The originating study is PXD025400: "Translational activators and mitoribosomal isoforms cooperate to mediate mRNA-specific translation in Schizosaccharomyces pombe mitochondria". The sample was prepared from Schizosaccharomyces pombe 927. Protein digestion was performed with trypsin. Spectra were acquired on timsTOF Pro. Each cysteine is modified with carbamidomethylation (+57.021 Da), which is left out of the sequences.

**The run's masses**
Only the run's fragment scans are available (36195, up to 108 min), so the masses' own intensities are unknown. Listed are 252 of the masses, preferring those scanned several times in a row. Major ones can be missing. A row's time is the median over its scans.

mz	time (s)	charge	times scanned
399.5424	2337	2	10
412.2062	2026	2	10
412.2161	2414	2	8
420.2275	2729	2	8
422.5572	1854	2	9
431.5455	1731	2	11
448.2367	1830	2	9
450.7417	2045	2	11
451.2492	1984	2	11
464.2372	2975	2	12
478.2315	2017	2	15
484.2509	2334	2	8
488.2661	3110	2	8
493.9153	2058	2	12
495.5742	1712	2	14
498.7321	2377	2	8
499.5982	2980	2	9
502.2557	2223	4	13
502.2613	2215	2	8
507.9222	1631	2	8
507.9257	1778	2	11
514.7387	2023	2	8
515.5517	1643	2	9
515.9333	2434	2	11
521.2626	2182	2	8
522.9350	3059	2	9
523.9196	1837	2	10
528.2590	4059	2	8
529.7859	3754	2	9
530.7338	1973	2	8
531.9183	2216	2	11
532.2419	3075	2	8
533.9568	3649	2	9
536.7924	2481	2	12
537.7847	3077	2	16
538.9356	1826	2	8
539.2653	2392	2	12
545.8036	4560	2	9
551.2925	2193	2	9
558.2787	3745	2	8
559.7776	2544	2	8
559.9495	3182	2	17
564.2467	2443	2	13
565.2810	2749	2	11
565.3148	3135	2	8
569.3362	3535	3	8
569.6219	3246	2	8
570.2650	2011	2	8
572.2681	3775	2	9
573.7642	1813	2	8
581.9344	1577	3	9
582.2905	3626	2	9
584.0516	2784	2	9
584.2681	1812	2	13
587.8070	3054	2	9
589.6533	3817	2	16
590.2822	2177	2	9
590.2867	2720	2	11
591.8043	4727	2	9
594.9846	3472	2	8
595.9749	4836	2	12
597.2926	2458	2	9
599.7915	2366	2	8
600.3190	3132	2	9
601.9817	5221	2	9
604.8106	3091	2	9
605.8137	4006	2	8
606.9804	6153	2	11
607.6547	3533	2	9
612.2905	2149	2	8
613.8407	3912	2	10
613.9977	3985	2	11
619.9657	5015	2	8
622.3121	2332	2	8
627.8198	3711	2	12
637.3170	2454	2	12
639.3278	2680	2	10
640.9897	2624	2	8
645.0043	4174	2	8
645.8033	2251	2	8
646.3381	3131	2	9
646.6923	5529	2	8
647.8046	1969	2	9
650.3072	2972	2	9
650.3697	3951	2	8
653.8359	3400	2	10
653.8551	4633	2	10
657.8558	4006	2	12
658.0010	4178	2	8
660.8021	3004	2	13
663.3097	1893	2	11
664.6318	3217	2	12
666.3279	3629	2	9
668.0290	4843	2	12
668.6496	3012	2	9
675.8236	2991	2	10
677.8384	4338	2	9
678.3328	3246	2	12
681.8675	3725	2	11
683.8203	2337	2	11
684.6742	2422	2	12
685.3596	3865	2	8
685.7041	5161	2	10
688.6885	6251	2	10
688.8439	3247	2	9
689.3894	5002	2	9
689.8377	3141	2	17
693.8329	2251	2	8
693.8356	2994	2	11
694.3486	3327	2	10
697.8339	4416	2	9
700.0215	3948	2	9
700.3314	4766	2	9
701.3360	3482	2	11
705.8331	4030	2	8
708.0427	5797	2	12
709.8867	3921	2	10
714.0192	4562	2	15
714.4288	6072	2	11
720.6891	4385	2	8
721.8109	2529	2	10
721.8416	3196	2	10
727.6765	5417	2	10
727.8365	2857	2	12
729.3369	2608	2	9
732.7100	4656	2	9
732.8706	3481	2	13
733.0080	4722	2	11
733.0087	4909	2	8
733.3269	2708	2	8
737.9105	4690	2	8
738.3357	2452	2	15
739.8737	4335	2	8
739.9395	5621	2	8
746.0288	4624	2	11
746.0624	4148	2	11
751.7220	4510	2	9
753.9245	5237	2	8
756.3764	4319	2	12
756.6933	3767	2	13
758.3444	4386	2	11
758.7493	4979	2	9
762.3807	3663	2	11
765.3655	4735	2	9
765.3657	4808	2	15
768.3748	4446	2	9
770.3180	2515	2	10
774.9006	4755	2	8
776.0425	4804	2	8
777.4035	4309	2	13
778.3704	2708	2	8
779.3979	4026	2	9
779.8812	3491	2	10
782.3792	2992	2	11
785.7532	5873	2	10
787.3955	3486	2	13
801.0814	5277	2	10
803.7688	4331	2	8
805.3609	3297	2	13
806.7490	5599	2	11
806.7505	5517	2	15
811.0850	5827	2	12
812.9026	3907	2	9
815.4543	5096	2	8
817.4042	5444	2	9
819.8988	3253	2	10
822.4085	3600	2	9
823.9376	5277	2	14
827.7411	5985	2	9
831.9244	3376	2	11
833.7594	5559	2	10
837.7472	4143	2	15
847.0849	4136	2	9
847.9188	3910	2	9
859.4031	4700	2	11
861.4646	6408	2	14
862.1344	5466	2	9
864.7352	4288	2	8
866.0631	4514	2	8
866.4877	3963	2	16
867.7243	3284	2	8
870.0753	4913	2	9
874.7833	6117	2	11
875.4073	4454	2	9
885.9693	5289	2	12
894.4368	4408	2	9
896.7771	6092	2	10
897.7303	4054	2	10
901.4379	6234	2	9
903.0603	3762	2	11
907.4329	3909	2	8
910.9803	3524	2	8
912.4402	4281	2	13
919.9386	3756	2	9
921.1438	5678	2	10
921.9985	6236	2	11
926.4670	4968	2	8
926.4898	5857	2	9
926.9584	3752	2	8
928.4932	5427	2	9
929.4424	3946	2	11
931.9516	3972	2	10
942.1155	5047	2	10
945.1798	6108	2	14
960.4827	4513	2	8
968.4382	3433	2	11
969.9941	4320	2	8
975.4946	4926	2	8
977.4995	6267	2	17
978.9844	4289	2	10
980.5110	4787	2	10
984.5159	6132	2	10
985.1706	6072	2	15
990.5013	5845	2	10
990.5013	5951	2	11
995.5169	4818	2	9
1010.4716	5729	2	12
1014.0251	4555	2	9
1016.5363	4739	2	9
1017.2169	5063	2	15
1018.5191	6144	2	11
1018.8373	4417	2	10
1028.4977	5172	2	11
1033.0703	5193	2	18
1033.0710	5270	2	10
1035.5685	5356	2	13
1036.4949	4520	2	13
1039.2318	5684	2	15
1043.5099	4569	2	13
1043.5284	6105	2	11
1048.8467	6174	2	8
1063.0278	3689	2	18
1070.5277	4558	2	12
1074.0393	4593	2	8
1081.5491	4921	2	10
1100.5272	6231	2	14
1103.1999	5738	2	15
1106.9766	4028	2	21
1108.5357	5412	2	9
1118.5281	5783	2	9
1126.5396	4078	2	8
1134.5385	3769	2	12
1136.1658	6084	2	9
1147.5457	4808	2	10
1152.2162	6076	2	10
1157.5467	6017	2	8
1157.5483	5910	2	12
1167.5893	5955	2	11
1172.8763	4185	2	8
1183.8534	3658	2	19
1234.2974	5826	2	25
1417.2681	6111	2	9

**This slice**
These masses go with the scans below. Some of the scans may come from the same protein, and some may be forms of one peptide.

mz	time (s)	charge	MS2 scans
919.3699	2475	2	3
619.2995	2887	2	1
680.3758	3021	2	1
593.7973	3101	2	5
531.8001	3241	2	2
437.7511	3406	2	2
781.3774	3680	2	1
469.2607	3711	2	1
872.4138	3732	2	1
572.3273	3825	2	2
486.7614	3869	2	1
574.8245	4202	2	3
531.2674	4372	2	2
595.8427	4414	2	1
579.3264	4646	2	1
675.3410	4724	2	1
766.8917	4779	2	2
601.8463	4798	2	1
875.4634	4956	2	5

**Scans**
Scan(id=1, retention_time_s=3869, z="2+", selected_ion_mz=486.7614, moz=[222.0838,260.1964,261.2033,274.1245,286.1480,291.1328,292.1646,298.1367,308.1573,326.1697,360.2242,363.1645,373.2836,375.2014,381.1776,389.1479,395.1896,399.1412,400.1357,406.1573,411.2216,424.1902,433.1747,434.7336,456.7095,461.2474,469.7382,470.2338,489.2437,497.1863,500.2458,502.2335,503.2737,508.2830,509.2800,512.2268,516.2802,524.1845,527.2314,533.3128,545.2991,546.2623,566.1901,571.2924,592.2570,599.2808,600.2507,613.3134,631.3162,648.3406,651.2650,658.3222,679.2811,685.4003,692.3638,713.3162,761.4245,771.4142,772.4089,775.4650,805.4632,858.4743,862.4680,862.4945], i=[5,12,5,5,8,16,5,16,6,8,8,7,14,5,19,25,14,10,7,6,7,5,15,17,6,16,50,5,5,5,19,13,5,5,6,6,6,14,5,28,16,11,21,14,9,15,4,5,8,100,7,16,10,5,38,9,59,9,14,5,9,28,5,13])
Possible identities:
  NPIDCILK - secure, 99%
Source protein: Mitochondrial oxaloacetate transport protein (oac1, Q9UTN1)
Matched peaks: 260.1964: y2, 308.1573: b3-NH3, 326.1697: int. PID, 373.2836: y3, 389.1479: int. IDC, 502.2335: int. IDCI, 516.2802: y4-NH3, 533.3128: y4, 600.2507: b5, 631.3162: y5-NH3, 648.3406: y5, 713.3162: b6, 761.4245: y6, 858.4743: y7

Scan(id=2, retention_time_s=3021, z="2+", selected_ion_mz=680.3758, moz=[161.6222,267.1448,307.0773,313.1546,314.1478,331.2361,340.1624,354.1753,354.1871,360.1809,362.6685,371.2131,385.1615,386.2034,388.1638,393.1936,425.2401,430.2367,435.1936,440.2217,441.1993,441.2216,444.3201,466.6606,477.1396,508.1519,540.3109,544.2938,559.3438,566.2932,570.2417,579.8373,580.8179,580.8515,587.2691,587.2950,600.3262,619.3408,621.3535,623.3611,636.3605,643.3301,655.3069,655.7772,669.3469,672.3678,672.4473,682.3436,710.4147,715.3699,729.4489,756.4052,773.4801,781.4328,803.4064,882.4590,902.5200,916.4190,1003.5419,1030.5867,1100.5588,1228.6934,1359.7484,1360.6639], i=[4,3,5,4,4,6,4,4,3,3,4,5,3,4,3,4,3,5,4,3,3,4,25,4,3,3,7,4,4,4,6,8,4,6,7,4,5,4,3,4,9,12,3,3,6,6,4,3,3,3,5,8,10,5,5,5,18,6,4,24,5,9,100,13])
Possible identities:
  NSKQETLDLAIK - secure, 99%
Source protein: 2-isopropylmalate synthase (leu3, O59736)
Matched peaks: 313.1546: b3-NH3, 331.2361: y3, 386.2034: int. KQE, 440.2217: b4-H2O, 444.3201: y4, 559.3438: y5, 570.2417: b5-NH3, 579.8373: y10++, 587.2691: b5, 623.3611: y11++, 773.4801: y7, 902.5200: y8, 916.4190: b8, 1030.5867: y9, 1100.5588: b10, 1228.6934: y11-NH3, 1359.7484: precursor

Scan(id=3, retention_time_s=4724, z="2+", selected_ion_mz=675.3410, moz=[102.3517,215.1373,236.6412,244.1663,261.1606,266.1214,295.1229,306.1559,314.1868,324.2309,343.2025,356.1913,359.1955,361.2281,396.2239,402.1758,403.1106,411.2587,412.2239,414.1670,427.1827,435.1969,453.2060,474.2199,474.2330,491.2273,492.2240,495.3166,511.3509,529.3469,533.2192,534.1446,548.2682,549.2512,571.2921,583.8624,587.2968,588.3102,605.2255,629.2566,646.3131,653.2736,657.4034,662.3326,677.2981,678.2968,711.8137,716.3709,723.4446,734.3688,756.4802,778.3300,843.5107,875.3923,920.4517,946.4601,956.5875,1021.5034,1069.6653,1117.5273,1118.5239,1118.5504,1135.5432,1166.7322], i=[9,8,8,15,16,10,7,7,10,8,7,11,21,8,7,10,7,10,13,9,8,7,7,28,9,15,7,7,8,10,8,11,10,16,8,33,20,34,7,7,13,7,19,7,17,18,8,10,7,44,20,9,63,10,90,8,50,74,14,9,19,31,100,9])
Possible identities:
  TLNTWFLDDPK - secure, 99%
Source protein: Mitochondrial oxaloacetate transport protein (oac1, Q9UTN1)
Matched peaks: 215.1373: b2, 244.1663: y2, 261.1606: int. FL, 359.1955: y3, 402.1758: int. NTW, 412.2239: b4-H2O, 474.2199: y4, 587.2968: y5, 716.3709: y6-H2O, 734.3688: y6, 920.4517: y7, 1021.5034: y8, 1117.5273: y9-H2O, 1118.5239: y9-NH3, 1135.5432: y9

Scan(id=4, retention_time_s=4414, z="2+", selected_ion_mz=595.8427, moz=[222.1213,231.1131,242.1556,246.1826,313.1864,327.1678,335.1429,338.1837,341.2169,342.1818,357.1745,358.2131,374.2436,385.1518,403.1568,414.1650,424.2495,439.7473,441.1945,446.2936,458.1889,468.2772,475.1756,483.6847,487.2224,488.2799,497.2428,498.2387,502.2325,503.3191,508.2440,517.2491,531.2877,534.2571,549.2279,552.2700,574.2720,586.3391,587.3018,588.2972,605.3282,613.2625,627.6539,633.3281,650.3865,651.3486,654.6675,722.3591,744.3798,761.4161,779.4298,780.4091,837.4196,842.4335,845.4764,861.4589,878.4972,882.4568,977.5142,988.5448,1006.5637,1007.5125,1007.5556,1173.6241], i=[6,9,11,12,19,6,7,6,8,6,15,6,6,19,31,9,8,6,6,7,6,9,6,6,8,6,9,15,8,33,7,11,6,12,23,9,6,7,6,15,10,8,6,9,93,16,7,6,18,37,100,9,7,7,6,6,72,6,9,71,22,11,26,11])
Possible identities:
  ALQVEFGSIVK - secure, 99%
Source protein: 2-isopropylmalate synthase (leu3, O59736)
Matched peaks: 246.1826: y2, 313.1864: b3, 341.2169: int. LQV, 357.1745: int. QVE, 439.7473: y8++, 446.2936: y4, 503.3191: y5, 650.3865: y6, 761.4161: y7-H2O, 779.4298: y7, 878.4972: y8, 988.5448: y9-H2O, 1006.5637: y9

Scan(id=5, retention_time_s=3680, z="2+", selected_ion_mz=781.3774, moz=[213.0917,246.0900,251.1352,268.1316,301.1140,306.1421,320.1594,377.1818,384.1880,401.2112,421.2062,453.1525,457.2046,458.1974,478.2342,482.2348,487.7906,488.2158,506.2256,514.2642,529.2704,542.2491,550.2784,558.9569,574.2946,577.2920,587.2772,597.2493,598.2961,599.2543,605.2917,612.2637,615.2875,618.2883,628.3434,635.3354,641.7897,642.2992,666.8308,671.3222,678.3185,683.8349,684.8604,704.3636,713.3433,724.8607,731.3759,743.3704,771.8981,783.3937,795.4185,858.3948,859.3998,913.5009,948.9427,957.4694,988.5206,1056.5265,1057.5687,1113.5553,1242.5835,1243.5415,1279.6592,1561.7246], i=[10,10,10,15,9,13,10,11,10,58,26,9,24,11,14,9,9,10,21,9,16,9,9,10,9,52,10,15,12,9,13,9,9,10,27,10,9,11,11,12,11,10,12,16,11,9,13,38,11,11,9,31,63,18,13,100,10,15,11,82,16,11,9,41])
Possible identities:
  GYVEGVVDDVQPER - secure, 99%
Source protein: Uncharacterized amino-acid permease C460.01c (SPBC460.01c, B5BP45)
Matched peaks: 320.1594: b3, 384.1880: y3-NH3, 401.2112: y3, 488.2158: b5-H2O, 506.2256: b5, 529.2704: y4, 587.2772: b6-H2O, 605.2917: b6, 628.3434: y5, 704.3636: b7, 743.3704: y6, 858.3948: y7, 957.4694: y8, 1056.5265: y9, 1113.5553: y10, 1242.5835: y11

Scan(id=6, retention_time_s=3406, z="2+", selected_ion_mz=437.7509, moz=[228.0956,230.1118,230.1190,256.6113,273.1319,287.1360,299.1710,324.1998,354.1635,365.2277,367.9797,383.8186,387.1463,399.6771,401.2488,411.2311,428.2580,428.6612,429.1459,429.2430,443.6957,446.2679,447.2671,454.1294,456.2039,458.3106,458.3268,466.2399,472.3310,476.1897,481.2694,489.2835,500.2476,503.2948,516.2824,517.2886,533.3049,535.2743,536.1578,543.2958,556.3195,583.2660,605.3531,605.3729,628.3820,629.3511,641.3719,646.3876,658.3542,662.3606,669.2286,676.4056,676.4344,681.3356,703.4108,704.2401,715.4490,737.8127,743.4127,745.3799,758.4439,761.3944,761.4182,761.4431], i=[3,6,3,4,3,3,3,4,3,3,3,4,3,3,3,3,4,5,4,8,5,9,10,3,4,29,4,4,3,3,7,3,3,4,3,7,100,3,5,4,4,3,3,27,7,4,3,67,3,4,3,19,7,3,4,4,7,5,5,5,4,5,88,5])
Possible identities:
  LDISTGLR - probable, 95%
Source protein: Uncharacterized amino-acid permease C460.01c (SPBC460.01c, B5BP45)
Matched peaks: 411.2311: b4-H2O, 428.2580: y4-H2O, 429.2430: precursor-NH3++, 446.2679: y4, 516.2824: y5-NH3, 533.3049: y5, 628.3820: y6-H2O, 629.3511: y6-NH3, 646.3876: y6, 743.4127: y7-H2O, 761.4182: y7

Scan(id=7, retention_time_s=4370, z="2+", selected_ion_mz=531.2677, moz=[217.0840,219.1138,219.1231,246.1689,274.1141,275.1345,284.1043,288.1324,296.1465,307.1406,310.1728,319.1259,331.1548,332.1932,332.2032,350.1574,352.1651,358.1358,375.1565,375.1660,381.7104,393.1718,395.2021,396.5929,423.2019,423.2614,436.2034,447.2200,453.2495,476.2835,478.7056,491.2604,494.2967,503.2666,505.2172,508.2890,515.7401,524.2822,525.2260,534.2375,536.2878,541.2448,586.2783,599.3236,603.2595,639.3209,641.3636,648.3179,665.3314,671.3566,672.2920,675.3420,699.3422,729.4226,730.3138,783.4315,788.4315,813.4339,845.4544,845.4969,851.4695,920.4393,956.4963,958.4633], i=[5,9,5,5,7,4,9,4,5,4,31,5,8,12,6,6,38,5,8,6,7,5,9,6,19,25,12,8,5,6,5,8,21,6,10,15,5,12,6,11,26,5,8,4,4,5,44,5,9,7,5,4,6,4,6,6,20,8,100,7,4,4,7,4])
Possible identities:
  SEGFFALYK - secure, 99%
Source protein: Mitochondrial oxaloacetate transport protein (oac1, Q9UTN1)
Matched peaks: 217.0840: b2, 310.1728: y2, 352.1651: int. GFF, 423.2019: int. GFFA, 423.2614: y3, 476.2835: y4-H2O, 494.2967: y4, 641.3636: y5, 788.4315: y6, 845.4544: y7, 956.4963: y8-H2O

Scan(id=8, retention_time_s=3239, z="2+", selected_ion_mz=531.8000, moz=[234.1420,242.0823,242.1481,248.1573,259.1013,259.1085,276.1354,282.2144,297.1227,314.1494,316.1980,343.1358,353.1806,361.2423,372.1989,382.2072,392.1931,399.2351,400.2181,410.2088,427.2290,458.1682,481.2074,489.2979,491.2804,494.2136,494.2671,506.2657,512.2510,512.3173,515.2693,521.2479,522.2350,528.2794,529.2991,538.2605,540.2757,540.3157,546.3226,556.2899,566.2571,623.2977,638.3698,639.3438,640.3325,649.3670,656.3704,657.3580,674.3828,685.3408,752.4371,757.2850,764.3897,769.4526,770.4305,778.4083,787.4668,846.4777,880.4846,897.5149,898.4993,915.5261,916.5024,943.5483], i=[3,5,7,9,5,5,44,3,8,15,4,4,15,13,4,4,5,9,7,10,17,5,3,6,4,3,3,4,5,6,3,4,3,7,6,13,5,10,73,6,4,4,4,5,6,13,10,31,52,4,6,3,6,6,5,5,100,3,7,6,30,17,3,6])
Possible identities:
  FQLQGQLTK - secure, 99%
Source protein: Mitochondrial oxaloacetate transport protein (oac1, Q9UTN1)
Matched peaks: 242.1481: int. QL, 248.1573: y2, 259.1085: b2-NH3, 276.1354: b2, 361.2423: y3, 372.1989: b3-NH3, 400.2181: int. GQLT, 427.2290: int. QLQG, 489.2979: y4, 529.2991: y5-NH3, 546.3226: y5, 556.2899: b5-H2O, 656.3704: y6-H2O, 657.3580: y6-NH3, 674.3828: y6, 685.3408: b6-NH3, 769.4526: y7-H2O, 770.4305: y7-NH3, 787.4668: y7, 897.5149: y8-H2O, 898.4993: y8-NH3, 915.5261: y8, 916.5024: b8

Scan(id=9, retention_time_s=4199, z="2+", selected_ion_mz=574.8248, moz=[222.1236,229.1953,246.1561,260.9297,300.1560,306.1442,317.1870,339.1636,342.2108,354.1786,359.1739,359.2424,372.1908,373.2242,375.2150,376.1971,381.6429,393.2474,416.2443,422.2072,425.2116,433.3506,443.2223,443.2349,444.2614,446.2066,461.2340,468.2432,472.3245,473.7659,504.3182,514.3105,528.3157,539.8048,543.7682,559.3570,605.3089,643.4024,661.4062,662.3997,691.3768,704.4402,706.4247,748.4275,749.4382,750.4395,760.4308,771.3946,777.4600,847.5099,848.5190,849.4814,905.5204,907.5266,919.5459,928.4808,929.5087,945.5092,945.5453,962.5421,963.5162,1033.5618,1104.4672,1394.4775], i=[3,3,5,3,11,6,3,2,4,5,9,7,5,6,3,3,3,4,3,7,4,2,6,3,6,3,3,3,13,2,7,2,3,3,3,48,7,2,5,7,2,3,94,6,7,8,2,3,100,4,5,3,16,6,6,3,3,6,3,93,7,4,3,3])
Possible identities:
  SVGQAFSLIAR - secure, 99%
Source protein: Mitochondrial oxaloacetate transport protein (oac1, Q9UTN1)
Matched peaks: 246.1561: y2, 306.1442: int. AFS, 342.2108: y3-NH3, 354.1786: b4-H2O, 359.2424: y3, 372.1908: b4, 425.2116: b5-H2O, 443.2223: b5, 444.2614: y8-H2O++, 472.3245: y4, 559.3570: y5, 706.4247: y6, 760.4308: y7-NH3, 777.4600: y7, 905.5204: y8, 945.5092: y9-NH3, 962.5421: y9

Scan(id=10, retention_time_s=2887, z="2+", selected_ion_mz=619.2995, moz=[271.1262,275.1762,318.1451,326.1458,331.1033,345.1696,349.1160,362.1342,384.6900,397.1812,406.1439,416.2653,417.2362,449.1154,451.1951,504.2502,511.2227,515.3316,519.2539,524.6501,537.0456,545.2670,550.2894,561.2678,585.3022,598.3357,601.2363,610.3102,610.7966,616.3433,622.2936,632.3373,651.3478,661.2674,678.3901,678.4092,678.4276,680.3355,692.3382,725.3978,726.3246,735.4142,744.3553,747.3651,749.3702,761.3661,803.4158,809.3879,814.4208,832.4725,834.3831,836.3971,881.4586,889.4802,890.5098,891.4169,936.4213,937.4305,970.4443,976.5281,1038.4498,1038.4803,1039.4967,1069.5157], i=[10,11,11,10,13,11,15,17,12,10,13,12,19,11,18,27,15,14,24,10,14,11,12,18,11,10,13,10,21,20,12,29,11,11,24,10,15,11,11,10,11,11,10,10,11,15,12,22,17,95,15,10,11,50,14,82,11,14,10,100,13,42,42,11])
Possible identities:
  CTSGPGYVQLR - secure, 99%
Source protein: Inositol-1,4,5-trisphosphate 5-phosphatase 1 (syj1, O43001)
Matched peaks: 318.1451: int. PGY, 331.1033: b3-H2O, 349.1160: b3, 406.1439: b4, 416.2653: y3, 515.3316: y4, 610.3102: precursor-H2O++, 610.7966: precursor-NH3++, 678.3901: y5, 735.4142: y6, 832.4725: y7, 889.4802: y8, 976.5281: y9

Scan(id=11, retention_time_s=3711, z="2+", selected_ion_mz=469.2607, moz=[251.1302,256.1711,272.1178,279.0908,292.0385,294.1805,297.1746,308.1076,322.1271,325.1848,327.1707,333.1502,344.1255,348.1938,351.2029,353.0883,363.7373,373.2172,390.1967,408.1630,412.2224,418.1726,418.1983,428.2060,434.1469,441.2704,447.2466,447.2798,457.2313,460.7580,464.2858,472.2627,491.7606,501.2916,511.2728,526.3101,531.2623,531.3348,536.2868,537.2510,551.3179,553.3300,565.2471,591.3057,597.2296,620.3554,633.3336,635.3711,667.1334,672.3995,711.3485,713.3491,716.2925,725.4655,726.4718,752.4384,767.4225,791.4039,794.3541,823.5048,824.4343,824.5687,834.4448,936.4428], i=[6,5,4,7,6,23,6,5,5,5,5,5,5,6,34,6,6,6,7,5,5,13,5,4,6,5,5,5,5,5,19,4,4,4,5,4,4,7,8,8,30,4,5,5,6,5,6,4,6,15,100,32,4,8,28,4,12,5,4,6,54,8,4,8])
Possible identities:
  LLCSIGFK - secure, 99%
Source protein: 2-isopropylmalate synthase (leu3, O59736)
Matched peaks: 294.1805: y2, 351.2029: y3, 418.1726: int. CSIG, 464.2858: y4, 551.3179: y5, 711.3485: y6, 791.4039: b7, 824.4343: y7

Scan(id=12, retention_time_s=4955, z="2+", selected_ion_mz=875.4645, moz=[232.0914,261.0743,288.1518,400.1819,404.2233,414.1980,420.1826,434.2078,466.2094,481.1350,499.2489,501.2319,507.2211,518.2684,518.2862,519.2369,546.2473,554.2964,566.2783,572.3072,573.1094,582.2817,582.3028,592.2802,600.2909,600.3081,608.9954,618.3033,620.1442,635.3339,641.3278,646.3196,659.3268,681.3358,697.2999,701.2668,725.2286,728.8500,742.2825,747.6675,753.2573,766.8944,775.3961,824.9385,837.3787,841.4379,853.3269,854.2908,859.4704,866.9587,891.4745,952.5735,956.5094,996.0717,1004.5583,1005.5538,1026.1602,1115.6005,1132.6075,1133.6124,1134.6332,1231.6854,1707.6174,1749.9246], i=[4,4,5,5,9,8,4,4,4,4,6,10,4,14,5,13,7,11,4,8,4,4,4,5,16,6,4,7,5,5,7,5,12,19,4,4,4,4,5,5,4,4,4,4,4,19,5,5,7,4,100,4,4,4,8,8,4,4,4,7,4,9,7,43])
Possible identities:
  TVSGSSVQLPIYNWAK - secure, 99%
Source protein: Mitochondrial oxaloacetate transport protein (oac1, Q9UTN1)
Matched peaks: 232.0914: int. SGS, 288.1518: b3, 404.2233: y3, 414.1980: b5-H2O, 501.2319: b6-H2O, 518.2684: y4, 519.2369: b6, 600.2909: b7-H2O, 618.3033: b7, 681.3358: y5, 766.8944: y14-NH3++, 775.3961: y14++, 824.9385: y15++, 841.4379: b9-H2O, 866.9587: precursor-NH3++, 891.4745: y7, 956.5094: b10, 1004.5583: y8, 1005.5538: y8 M+1, 1115.6005: y9-NH3, 1132.6075: y9, 1231.6854: y10

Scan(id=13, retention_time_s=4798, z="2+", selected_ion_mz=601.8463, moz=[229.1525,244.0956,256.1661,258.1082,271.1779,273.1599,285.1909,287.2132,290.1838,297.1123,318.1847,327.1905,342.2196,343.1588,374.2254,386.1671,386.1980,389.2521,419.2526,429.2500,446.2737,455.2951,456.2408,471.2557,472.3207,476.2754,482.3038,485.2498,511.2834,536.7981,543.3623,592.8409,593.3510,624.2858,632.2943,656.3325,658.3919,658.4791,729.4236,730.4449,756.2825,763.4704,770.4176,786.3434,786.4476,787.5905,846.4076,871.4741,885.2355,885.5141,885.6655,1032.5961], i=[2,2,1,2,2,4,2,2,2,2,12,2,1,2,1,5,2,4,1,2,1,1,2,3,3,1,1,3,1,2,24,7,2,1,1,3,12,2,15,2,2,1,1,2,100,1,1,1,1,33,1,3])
Possible identities:
  GLFVGADAAILR - secure, 99%
Source protein: Mitochondrial oxaloacetate transport protein (oac1, Q9UTN1)
Matched peaks: 256.1661: int. AAI, 258.1082: int. ADA, 271.1779: y2-NH3, 290.1838: a3, 318.1847: b3, 343.1588: int. VGAD, 455.2951: y4-NH3, 472.3207: y4, 543.3623: y5, 592.8409: precursor-H2O++, 658.3919: y6, 729.4236: y7, 786.4476: y8, 885.5141: y9, 1032.5961: y10

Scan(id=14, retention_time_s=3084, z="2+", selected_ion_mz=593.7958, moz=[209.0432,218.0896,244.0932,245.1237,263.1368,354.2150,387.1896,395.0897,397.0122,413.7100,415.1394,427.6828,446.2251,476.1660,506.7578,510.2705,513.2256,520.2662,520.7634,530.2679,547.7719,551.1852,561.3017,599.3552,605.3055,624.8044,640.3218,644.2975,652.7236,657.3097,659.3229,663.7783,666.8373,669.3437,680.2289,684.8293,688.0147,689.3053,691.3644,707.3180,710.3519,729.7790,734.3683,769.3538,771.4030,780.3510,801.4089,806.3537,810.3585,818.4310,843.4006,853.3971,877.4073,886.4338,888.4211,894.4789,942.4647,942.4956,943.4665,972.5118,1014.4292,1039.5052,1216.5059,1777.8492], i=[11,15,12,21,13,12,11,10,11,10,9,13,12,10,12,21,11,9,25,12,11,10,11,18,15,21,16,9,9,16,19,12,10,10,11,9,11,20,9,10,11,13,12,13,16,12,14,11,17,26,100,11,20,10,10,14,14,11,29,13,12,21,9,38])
Possible identities:
  FPVGQQYGYK - secure, 99%
Source protein: Mitochondrial oxaloacetate transport protein (oac1, Q9UTN1)
Matched peaks: 245.1237: b2, 513.2256: y4-NH3, 520.2662: y9++, 530.2679: y4, 769.3538: y6-NH3, 843.4006: y7, 877.4073: b8, 942.4647: y8, 1039.5052: y9

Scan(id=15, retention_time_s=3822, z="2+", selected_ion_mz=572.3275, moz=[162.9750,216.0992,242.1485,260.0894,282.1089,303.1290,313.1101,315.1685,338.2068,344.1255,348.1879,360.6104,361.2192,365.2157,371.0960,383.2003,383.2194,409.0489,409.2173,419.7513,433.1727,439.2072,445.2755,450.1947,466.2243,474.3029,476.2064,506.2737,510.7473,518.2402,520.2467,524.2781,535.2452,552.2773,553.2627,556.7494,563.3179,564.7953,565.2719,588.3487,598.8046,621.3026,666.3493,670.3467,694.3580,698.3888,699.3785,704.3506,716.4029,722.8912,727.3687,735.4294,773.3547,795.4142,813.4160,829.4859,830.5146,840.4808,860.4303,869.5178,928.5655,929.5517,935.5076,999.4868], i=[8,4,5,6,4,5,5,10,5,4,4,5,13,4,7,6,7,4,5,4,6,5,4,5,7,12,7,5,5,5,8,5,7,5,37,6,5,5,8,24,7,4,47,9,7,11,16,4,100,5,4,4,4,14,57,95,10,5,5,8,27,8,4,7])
Possible identities:
  TNVIQNLVSR - secure, 99%
Source protein: Inositol-1,4,5-trisphosphate 5-phosphatase 1 (syj1, O43001)
Matched peaks: 216.0992: b2, 242.1485: int. IQ, 315.1685: b3, 361.2192: y3, 474.3029: y4, 563.3179: precursor-H2O++, 588.3487: y5, 670.3467: b6, 698.3888: y6-H2O, 699.3785: y6-NH3, 716.4029: y6, 829.4859: y7, 928.5655: y8
Probable second peptide in the scan: GSDAFISGFDK (2+, m/z 572.27): 260.0894: b3, 553.2627: y5, 666.3493: y6, 813.4160: y7

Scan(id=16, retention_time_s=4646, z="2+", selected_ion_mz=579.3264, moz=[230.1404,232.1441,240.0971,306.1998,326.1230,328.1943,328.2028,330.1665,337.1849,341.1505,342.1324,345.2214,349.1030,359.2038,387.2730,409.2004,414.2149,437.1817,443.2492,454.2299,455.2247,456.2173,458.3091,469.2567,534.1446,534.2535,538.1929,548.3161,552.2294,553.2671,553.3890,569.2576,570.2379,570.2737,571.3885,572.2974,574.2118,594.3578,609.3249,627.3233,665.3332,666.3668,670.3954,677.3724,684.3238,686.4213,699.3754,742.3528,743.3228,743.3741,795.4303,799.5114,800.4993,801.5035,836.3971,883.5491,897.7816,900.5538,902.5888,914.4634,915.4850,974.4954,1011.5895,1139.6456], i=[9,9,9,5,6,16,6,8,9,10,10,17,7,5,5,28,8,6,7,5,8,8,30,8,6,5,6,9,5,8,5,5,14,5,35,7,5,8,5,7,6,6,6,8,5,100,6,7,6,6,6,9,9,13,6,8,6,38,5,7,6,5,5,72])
Possible identities:
  QETIDLLLGR - secure, 99%
Source protein: Inositol-1,4,5-trisphosphate 5-phosphatase 1 (syj1, O43001)
Matched peaks: 232.1441: y2, 240.0971: b2-H2O, 328.1943: y3-NH3, 330.1665: int. TID, 341.1505: b3-H2O, 342.1324: b3-NH3, 345.2214: y3, 443.2492: int. TIDL, 454.2299: b4-H2O, 458.3091: y4, 569.2576: b5-H2O, 570.2379: b5-NH3, 571.3885: y5, 686.4213: y6, 795.4303: b7-H2O, 799.5114: y7, 900.5538: y8, 1011.5895: y9-H2O

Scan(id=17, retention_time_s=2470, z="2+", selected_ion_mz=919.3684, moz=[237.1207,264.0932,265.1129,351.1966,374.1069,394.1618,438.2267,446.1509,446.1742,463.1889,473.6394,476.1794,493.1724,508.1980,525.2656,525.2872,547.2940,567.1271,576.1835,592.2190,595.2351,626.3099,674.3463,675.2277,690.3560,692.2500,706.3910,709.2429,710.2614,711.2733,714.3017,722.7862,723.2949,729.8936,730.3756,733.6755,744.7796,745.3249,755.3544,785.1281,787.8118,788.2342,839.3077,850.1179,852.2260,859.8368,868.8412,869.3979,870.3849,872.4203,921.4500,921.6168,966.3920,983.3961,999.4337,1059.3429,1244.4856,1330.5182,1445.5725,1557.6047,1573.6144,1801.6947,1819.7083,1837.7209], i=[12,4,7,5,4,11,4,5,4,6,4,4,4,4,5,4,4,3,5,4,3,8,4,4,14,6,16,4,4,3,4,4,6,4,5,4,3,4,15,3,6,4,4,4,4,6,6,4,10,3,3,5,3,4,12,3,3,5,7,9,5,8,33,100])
Possible identities:
  TYENSDEEDETSSGFK - secure, 99%
Source protein: Uncharacterized amino-acid permease C460.01c (SPBC460.01c, B5BP45)
Matched peaks: 237.1207: a2, 351.1966: y3, 394.1618: b3, 438.2267: y4, 446.1509: int. ENSD, 508.1980: b4, 525.2656: y5, 595.2351: b5, 626.3099: y6, 692.2500: b6-H2O, 710.2614: b6, 722.7862: y13++, 755.3544: y7, 839.3077: b7, 859.8368: y15-H2O++, 868.8412: y15++, 870.3849: y8, 999.4337: y9, 1330.5182: y12, 1573.6144: y14, 1837.7209: precursor

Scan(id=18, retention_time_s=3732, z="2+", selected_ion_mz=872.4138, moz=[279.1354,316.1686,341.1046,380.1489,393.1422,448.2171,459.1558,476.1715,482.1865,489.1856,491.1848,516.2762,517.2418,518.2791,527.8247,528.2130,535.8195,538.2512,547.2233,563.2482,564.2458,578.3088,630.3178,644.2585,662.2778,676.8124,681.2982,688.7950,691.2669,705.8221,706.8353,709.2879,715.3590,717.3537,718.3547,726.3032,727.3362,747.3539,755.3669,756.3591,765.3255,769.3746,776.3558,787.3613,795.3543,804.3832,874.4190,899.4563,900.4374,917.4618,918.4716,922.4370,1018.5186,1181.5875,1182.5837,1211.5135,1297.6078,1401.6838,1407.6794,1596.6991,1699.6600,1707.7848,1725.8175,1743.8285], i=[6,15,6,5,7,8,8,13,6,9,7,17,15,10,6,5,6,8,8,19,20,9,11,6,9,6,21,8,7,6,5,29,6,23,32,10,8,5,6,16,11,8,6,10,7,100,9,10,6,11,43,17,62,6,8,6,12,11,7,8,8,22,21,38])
Possible identities:
  FSVNDYTLSSNGPQSK - secure, 99%
Source protein: 2-isopropylmalate synthase (leu3, O59736)
Matched peaks: 316.1686: b3-H2O, 393.1422: int. NDY, 448.2171: b4, 516.2762: y5, 563.2482: b5, 630.3178: y6, 705.8221: y13++, 709.2879: b6-NH3, 717.3537: y7, 726.3032: b6, 755.3669: y14++, 787.3613: y8-NH3, 804.3832: y8, 899.4563: y9-H2O, 900.4374: y9-NH3, 917.4618: y9, 922.4370: b8-H2O, 1018.5186: y10, 1181.5875: y11, 1182.5837: y11 M+1, 1211.5135: b11-NH3

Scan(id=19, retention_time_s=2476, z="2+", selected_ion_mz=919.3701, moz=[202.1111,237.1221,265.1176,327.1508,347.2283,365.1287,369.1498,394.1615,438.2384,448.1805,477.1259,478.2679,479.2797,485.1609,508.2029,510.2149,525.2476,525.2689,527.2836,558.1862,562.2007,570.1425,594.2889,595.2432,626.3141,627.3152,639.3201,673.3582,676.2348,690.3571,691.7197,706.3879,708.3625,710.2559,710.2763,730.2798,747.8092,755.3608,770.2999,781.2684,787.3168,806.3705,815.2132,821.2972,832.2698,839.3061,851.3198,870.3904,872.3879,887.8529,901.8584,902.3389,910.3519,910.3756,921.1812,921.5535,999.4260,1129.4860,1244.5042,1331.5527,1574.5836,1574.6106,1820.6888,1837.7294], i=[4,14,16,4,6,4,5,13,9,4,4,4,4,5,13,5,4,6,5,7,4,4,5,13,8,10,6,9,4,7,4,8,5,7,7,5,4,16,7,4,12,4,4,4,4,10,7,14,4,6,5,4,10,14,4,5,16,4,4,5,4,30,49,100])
The same precursor as scan 17 and at about the same time. Recurring here: scan 17's b6, b7, y4, y5, y6, y7, y8 and y9.
Possible identities:
  TYENSDEEDETSSGFK - secure, 99%
Source protein: Uncharacterized amino-acid permease C460.01c (SPBC460.01c, B5BP45)
Matched peaks: 237.1221: a2, 265.1176: b2, 394.1615: b3, 438.2384: y4, 508.2029: b4, 525.2689: y5, 595.2432: b5, 626.3141: y6, 710.2559: b6, 755.3608: y7, 787.3168: y14++, 821.2972: b7-H2O, 839.3061: b7, 870.3904: y8, 910.3519: precursor-H2O++, 999.4260: y9, 1837.7294: precursor

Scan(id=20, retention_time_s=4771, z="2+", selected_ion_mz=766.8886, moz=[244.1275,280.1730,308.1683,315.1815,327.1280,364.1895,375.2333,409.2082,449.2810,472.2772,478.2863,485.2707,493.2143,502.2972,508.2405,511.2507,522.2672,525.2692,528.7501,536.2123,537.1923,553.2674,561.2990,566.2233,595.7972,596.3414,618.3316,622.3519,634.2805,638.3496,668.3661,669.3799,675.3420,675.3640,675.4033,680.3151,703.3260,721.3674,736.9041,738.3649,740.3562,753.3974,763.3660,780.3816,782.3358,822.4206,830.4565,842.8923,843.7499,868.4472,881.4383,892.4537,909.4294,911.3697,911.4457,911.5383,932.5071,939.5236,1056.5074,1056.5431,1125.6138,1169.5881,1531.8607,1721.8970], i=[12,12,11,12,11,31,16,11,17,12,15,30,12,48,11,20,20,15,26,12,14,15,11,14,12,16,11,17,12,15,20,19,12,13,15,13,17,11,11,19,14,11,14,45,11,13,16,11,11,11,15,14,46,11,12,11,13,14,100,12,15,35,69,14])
Possible identities:
  LSYLFEYDQLNK - probable, 90%
Source protein: Inositol-1,4,5-trisphosphate 5-phosphatase 1 (syj1, O43001)
Matched peaks: 244.1275: y2-NH3, 364.1895: b3, 485.2707: y4-NH3, 502.2972: y4, 511.2507: int. SYLF, 528.7501: y8++, 553.2674: int. YLFE, 763.3660: y6-NH3, 780.3816: y6, 909.4294: y7, 1056.5074: y8, 1169.5881: y9

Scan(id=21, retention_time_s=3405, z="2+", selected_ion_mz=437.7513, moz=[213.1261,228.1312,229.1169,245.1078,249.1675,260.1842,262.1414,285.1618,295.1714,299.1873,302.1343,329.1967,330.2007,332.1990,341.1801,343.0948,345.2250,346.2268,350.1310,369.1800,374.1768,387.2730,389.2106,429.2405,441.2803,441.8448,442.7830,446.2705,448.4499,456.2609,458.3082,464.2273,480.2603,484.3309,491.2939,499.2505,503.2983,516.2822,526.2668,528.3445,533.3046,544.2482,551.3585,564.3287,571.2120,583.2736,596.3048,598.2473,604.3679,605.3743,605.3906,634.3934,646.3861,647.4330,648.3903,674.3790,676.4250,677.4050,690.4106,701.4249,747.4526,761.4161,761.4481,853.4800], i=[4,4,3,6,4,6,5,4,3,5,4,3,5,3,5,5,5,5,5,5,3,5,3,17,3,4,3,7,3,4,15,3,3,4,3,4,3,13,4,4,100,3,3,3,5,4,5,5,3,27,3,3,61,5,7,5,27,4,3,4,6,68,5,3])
Same precursor as scan 6 and at about the same time. Recurring here: scan 6's y4, y5, y6 and y7.
Possible identities:
  LDISTGLR - secure, 99%
Source protein: Uncharacterized amino-acid permease C460.01c (SPBC460.01c, B5BP45)
Matched peaks: 229.1169: b2, 345.2250: y3, 429.2405: b4, 446.2705: y4, 516.2822: y5-NH3, 533.3046: y5, 646.3861: y6, 761.4161: y7
Probable second peptide in the scan: EAAFAIVR (2+, m/z 438.75): 387.2730: y3, 458.3082: y4, 605.3743: y5, 747.4526: y7

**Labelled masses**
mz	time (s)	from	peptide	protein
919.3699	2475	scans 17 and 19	TYENSDEEDETSSGFK	SPBC460.01c
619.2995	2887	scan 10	CTSGPGYVQLR	syj1
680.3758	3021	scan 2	NSKQETLDLAIK	leu3
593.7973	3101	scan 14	FPVGQQYGYK	oac1
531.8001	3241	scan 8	FQLQGQLTK	oac1
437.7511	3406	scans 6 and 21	LDISTGLR	SPBC460.01c
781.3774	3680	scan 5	GYVEGVVDDVQPER	SPBC460.01c
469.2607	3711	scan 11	LLCSIGFK	leu3
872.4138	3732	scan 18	FSVNDYTLSSNGPQSK	leu3
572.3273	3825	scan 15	TNVIQNLVSR	syj1
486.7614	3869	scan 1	NPIDCILK	oac1
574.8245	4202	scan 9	SVGQAFSLIAR	oac1
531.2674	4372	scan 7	SEGFFALYK	oac1
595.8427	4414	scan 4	ALQVEFGSIVK	leu3
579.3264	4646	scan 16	QETIDLLLGR	syj1
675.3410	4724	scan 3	TLNTWFLDDPK	oac1
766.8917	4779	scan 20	LSYLFEYDQLNK	syj1
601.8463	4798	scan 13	GLFVGADAAILR	oac1
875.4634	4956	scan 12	TVSGSSVQLPIYNWAK	oac1

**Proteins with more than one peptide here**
- Scans 1, 3, 7, 8, 9, 12, 13 and 14: 8 peptides of Mitochondrial oxaloacetate transport protein (oac1, Q9UTN1). These scans cover residues 51-59, 69-79, 114-124, 163-172, 189-216, 268-275 and 279-287 of its 320 residues.
- Scans 2, 4, 11 and 18: 4 peptides of 2-isopropylmalate synthase (leu3, O59736). These scans cover residues 74-81, 157-168, 423-433 and 464-479 of its 584 residues.
- Scans 5, 6, 17, 19 and 21: 3 peptides of Uncharacterized amino-acid permease C460.01c (SPBC460.01c, B5BP45). These scans cover residues 29-42 and 538-561 of its 572 residues.
- Scans 10, 15, 16 and 20: 4 peptides of Inositol-1,4,5-trisphosphate 5-phosphatase 1 (syj1, O43001). These scans cover residues 426-435, 515-524, 629-639 and 761-772 of its 1076 residues.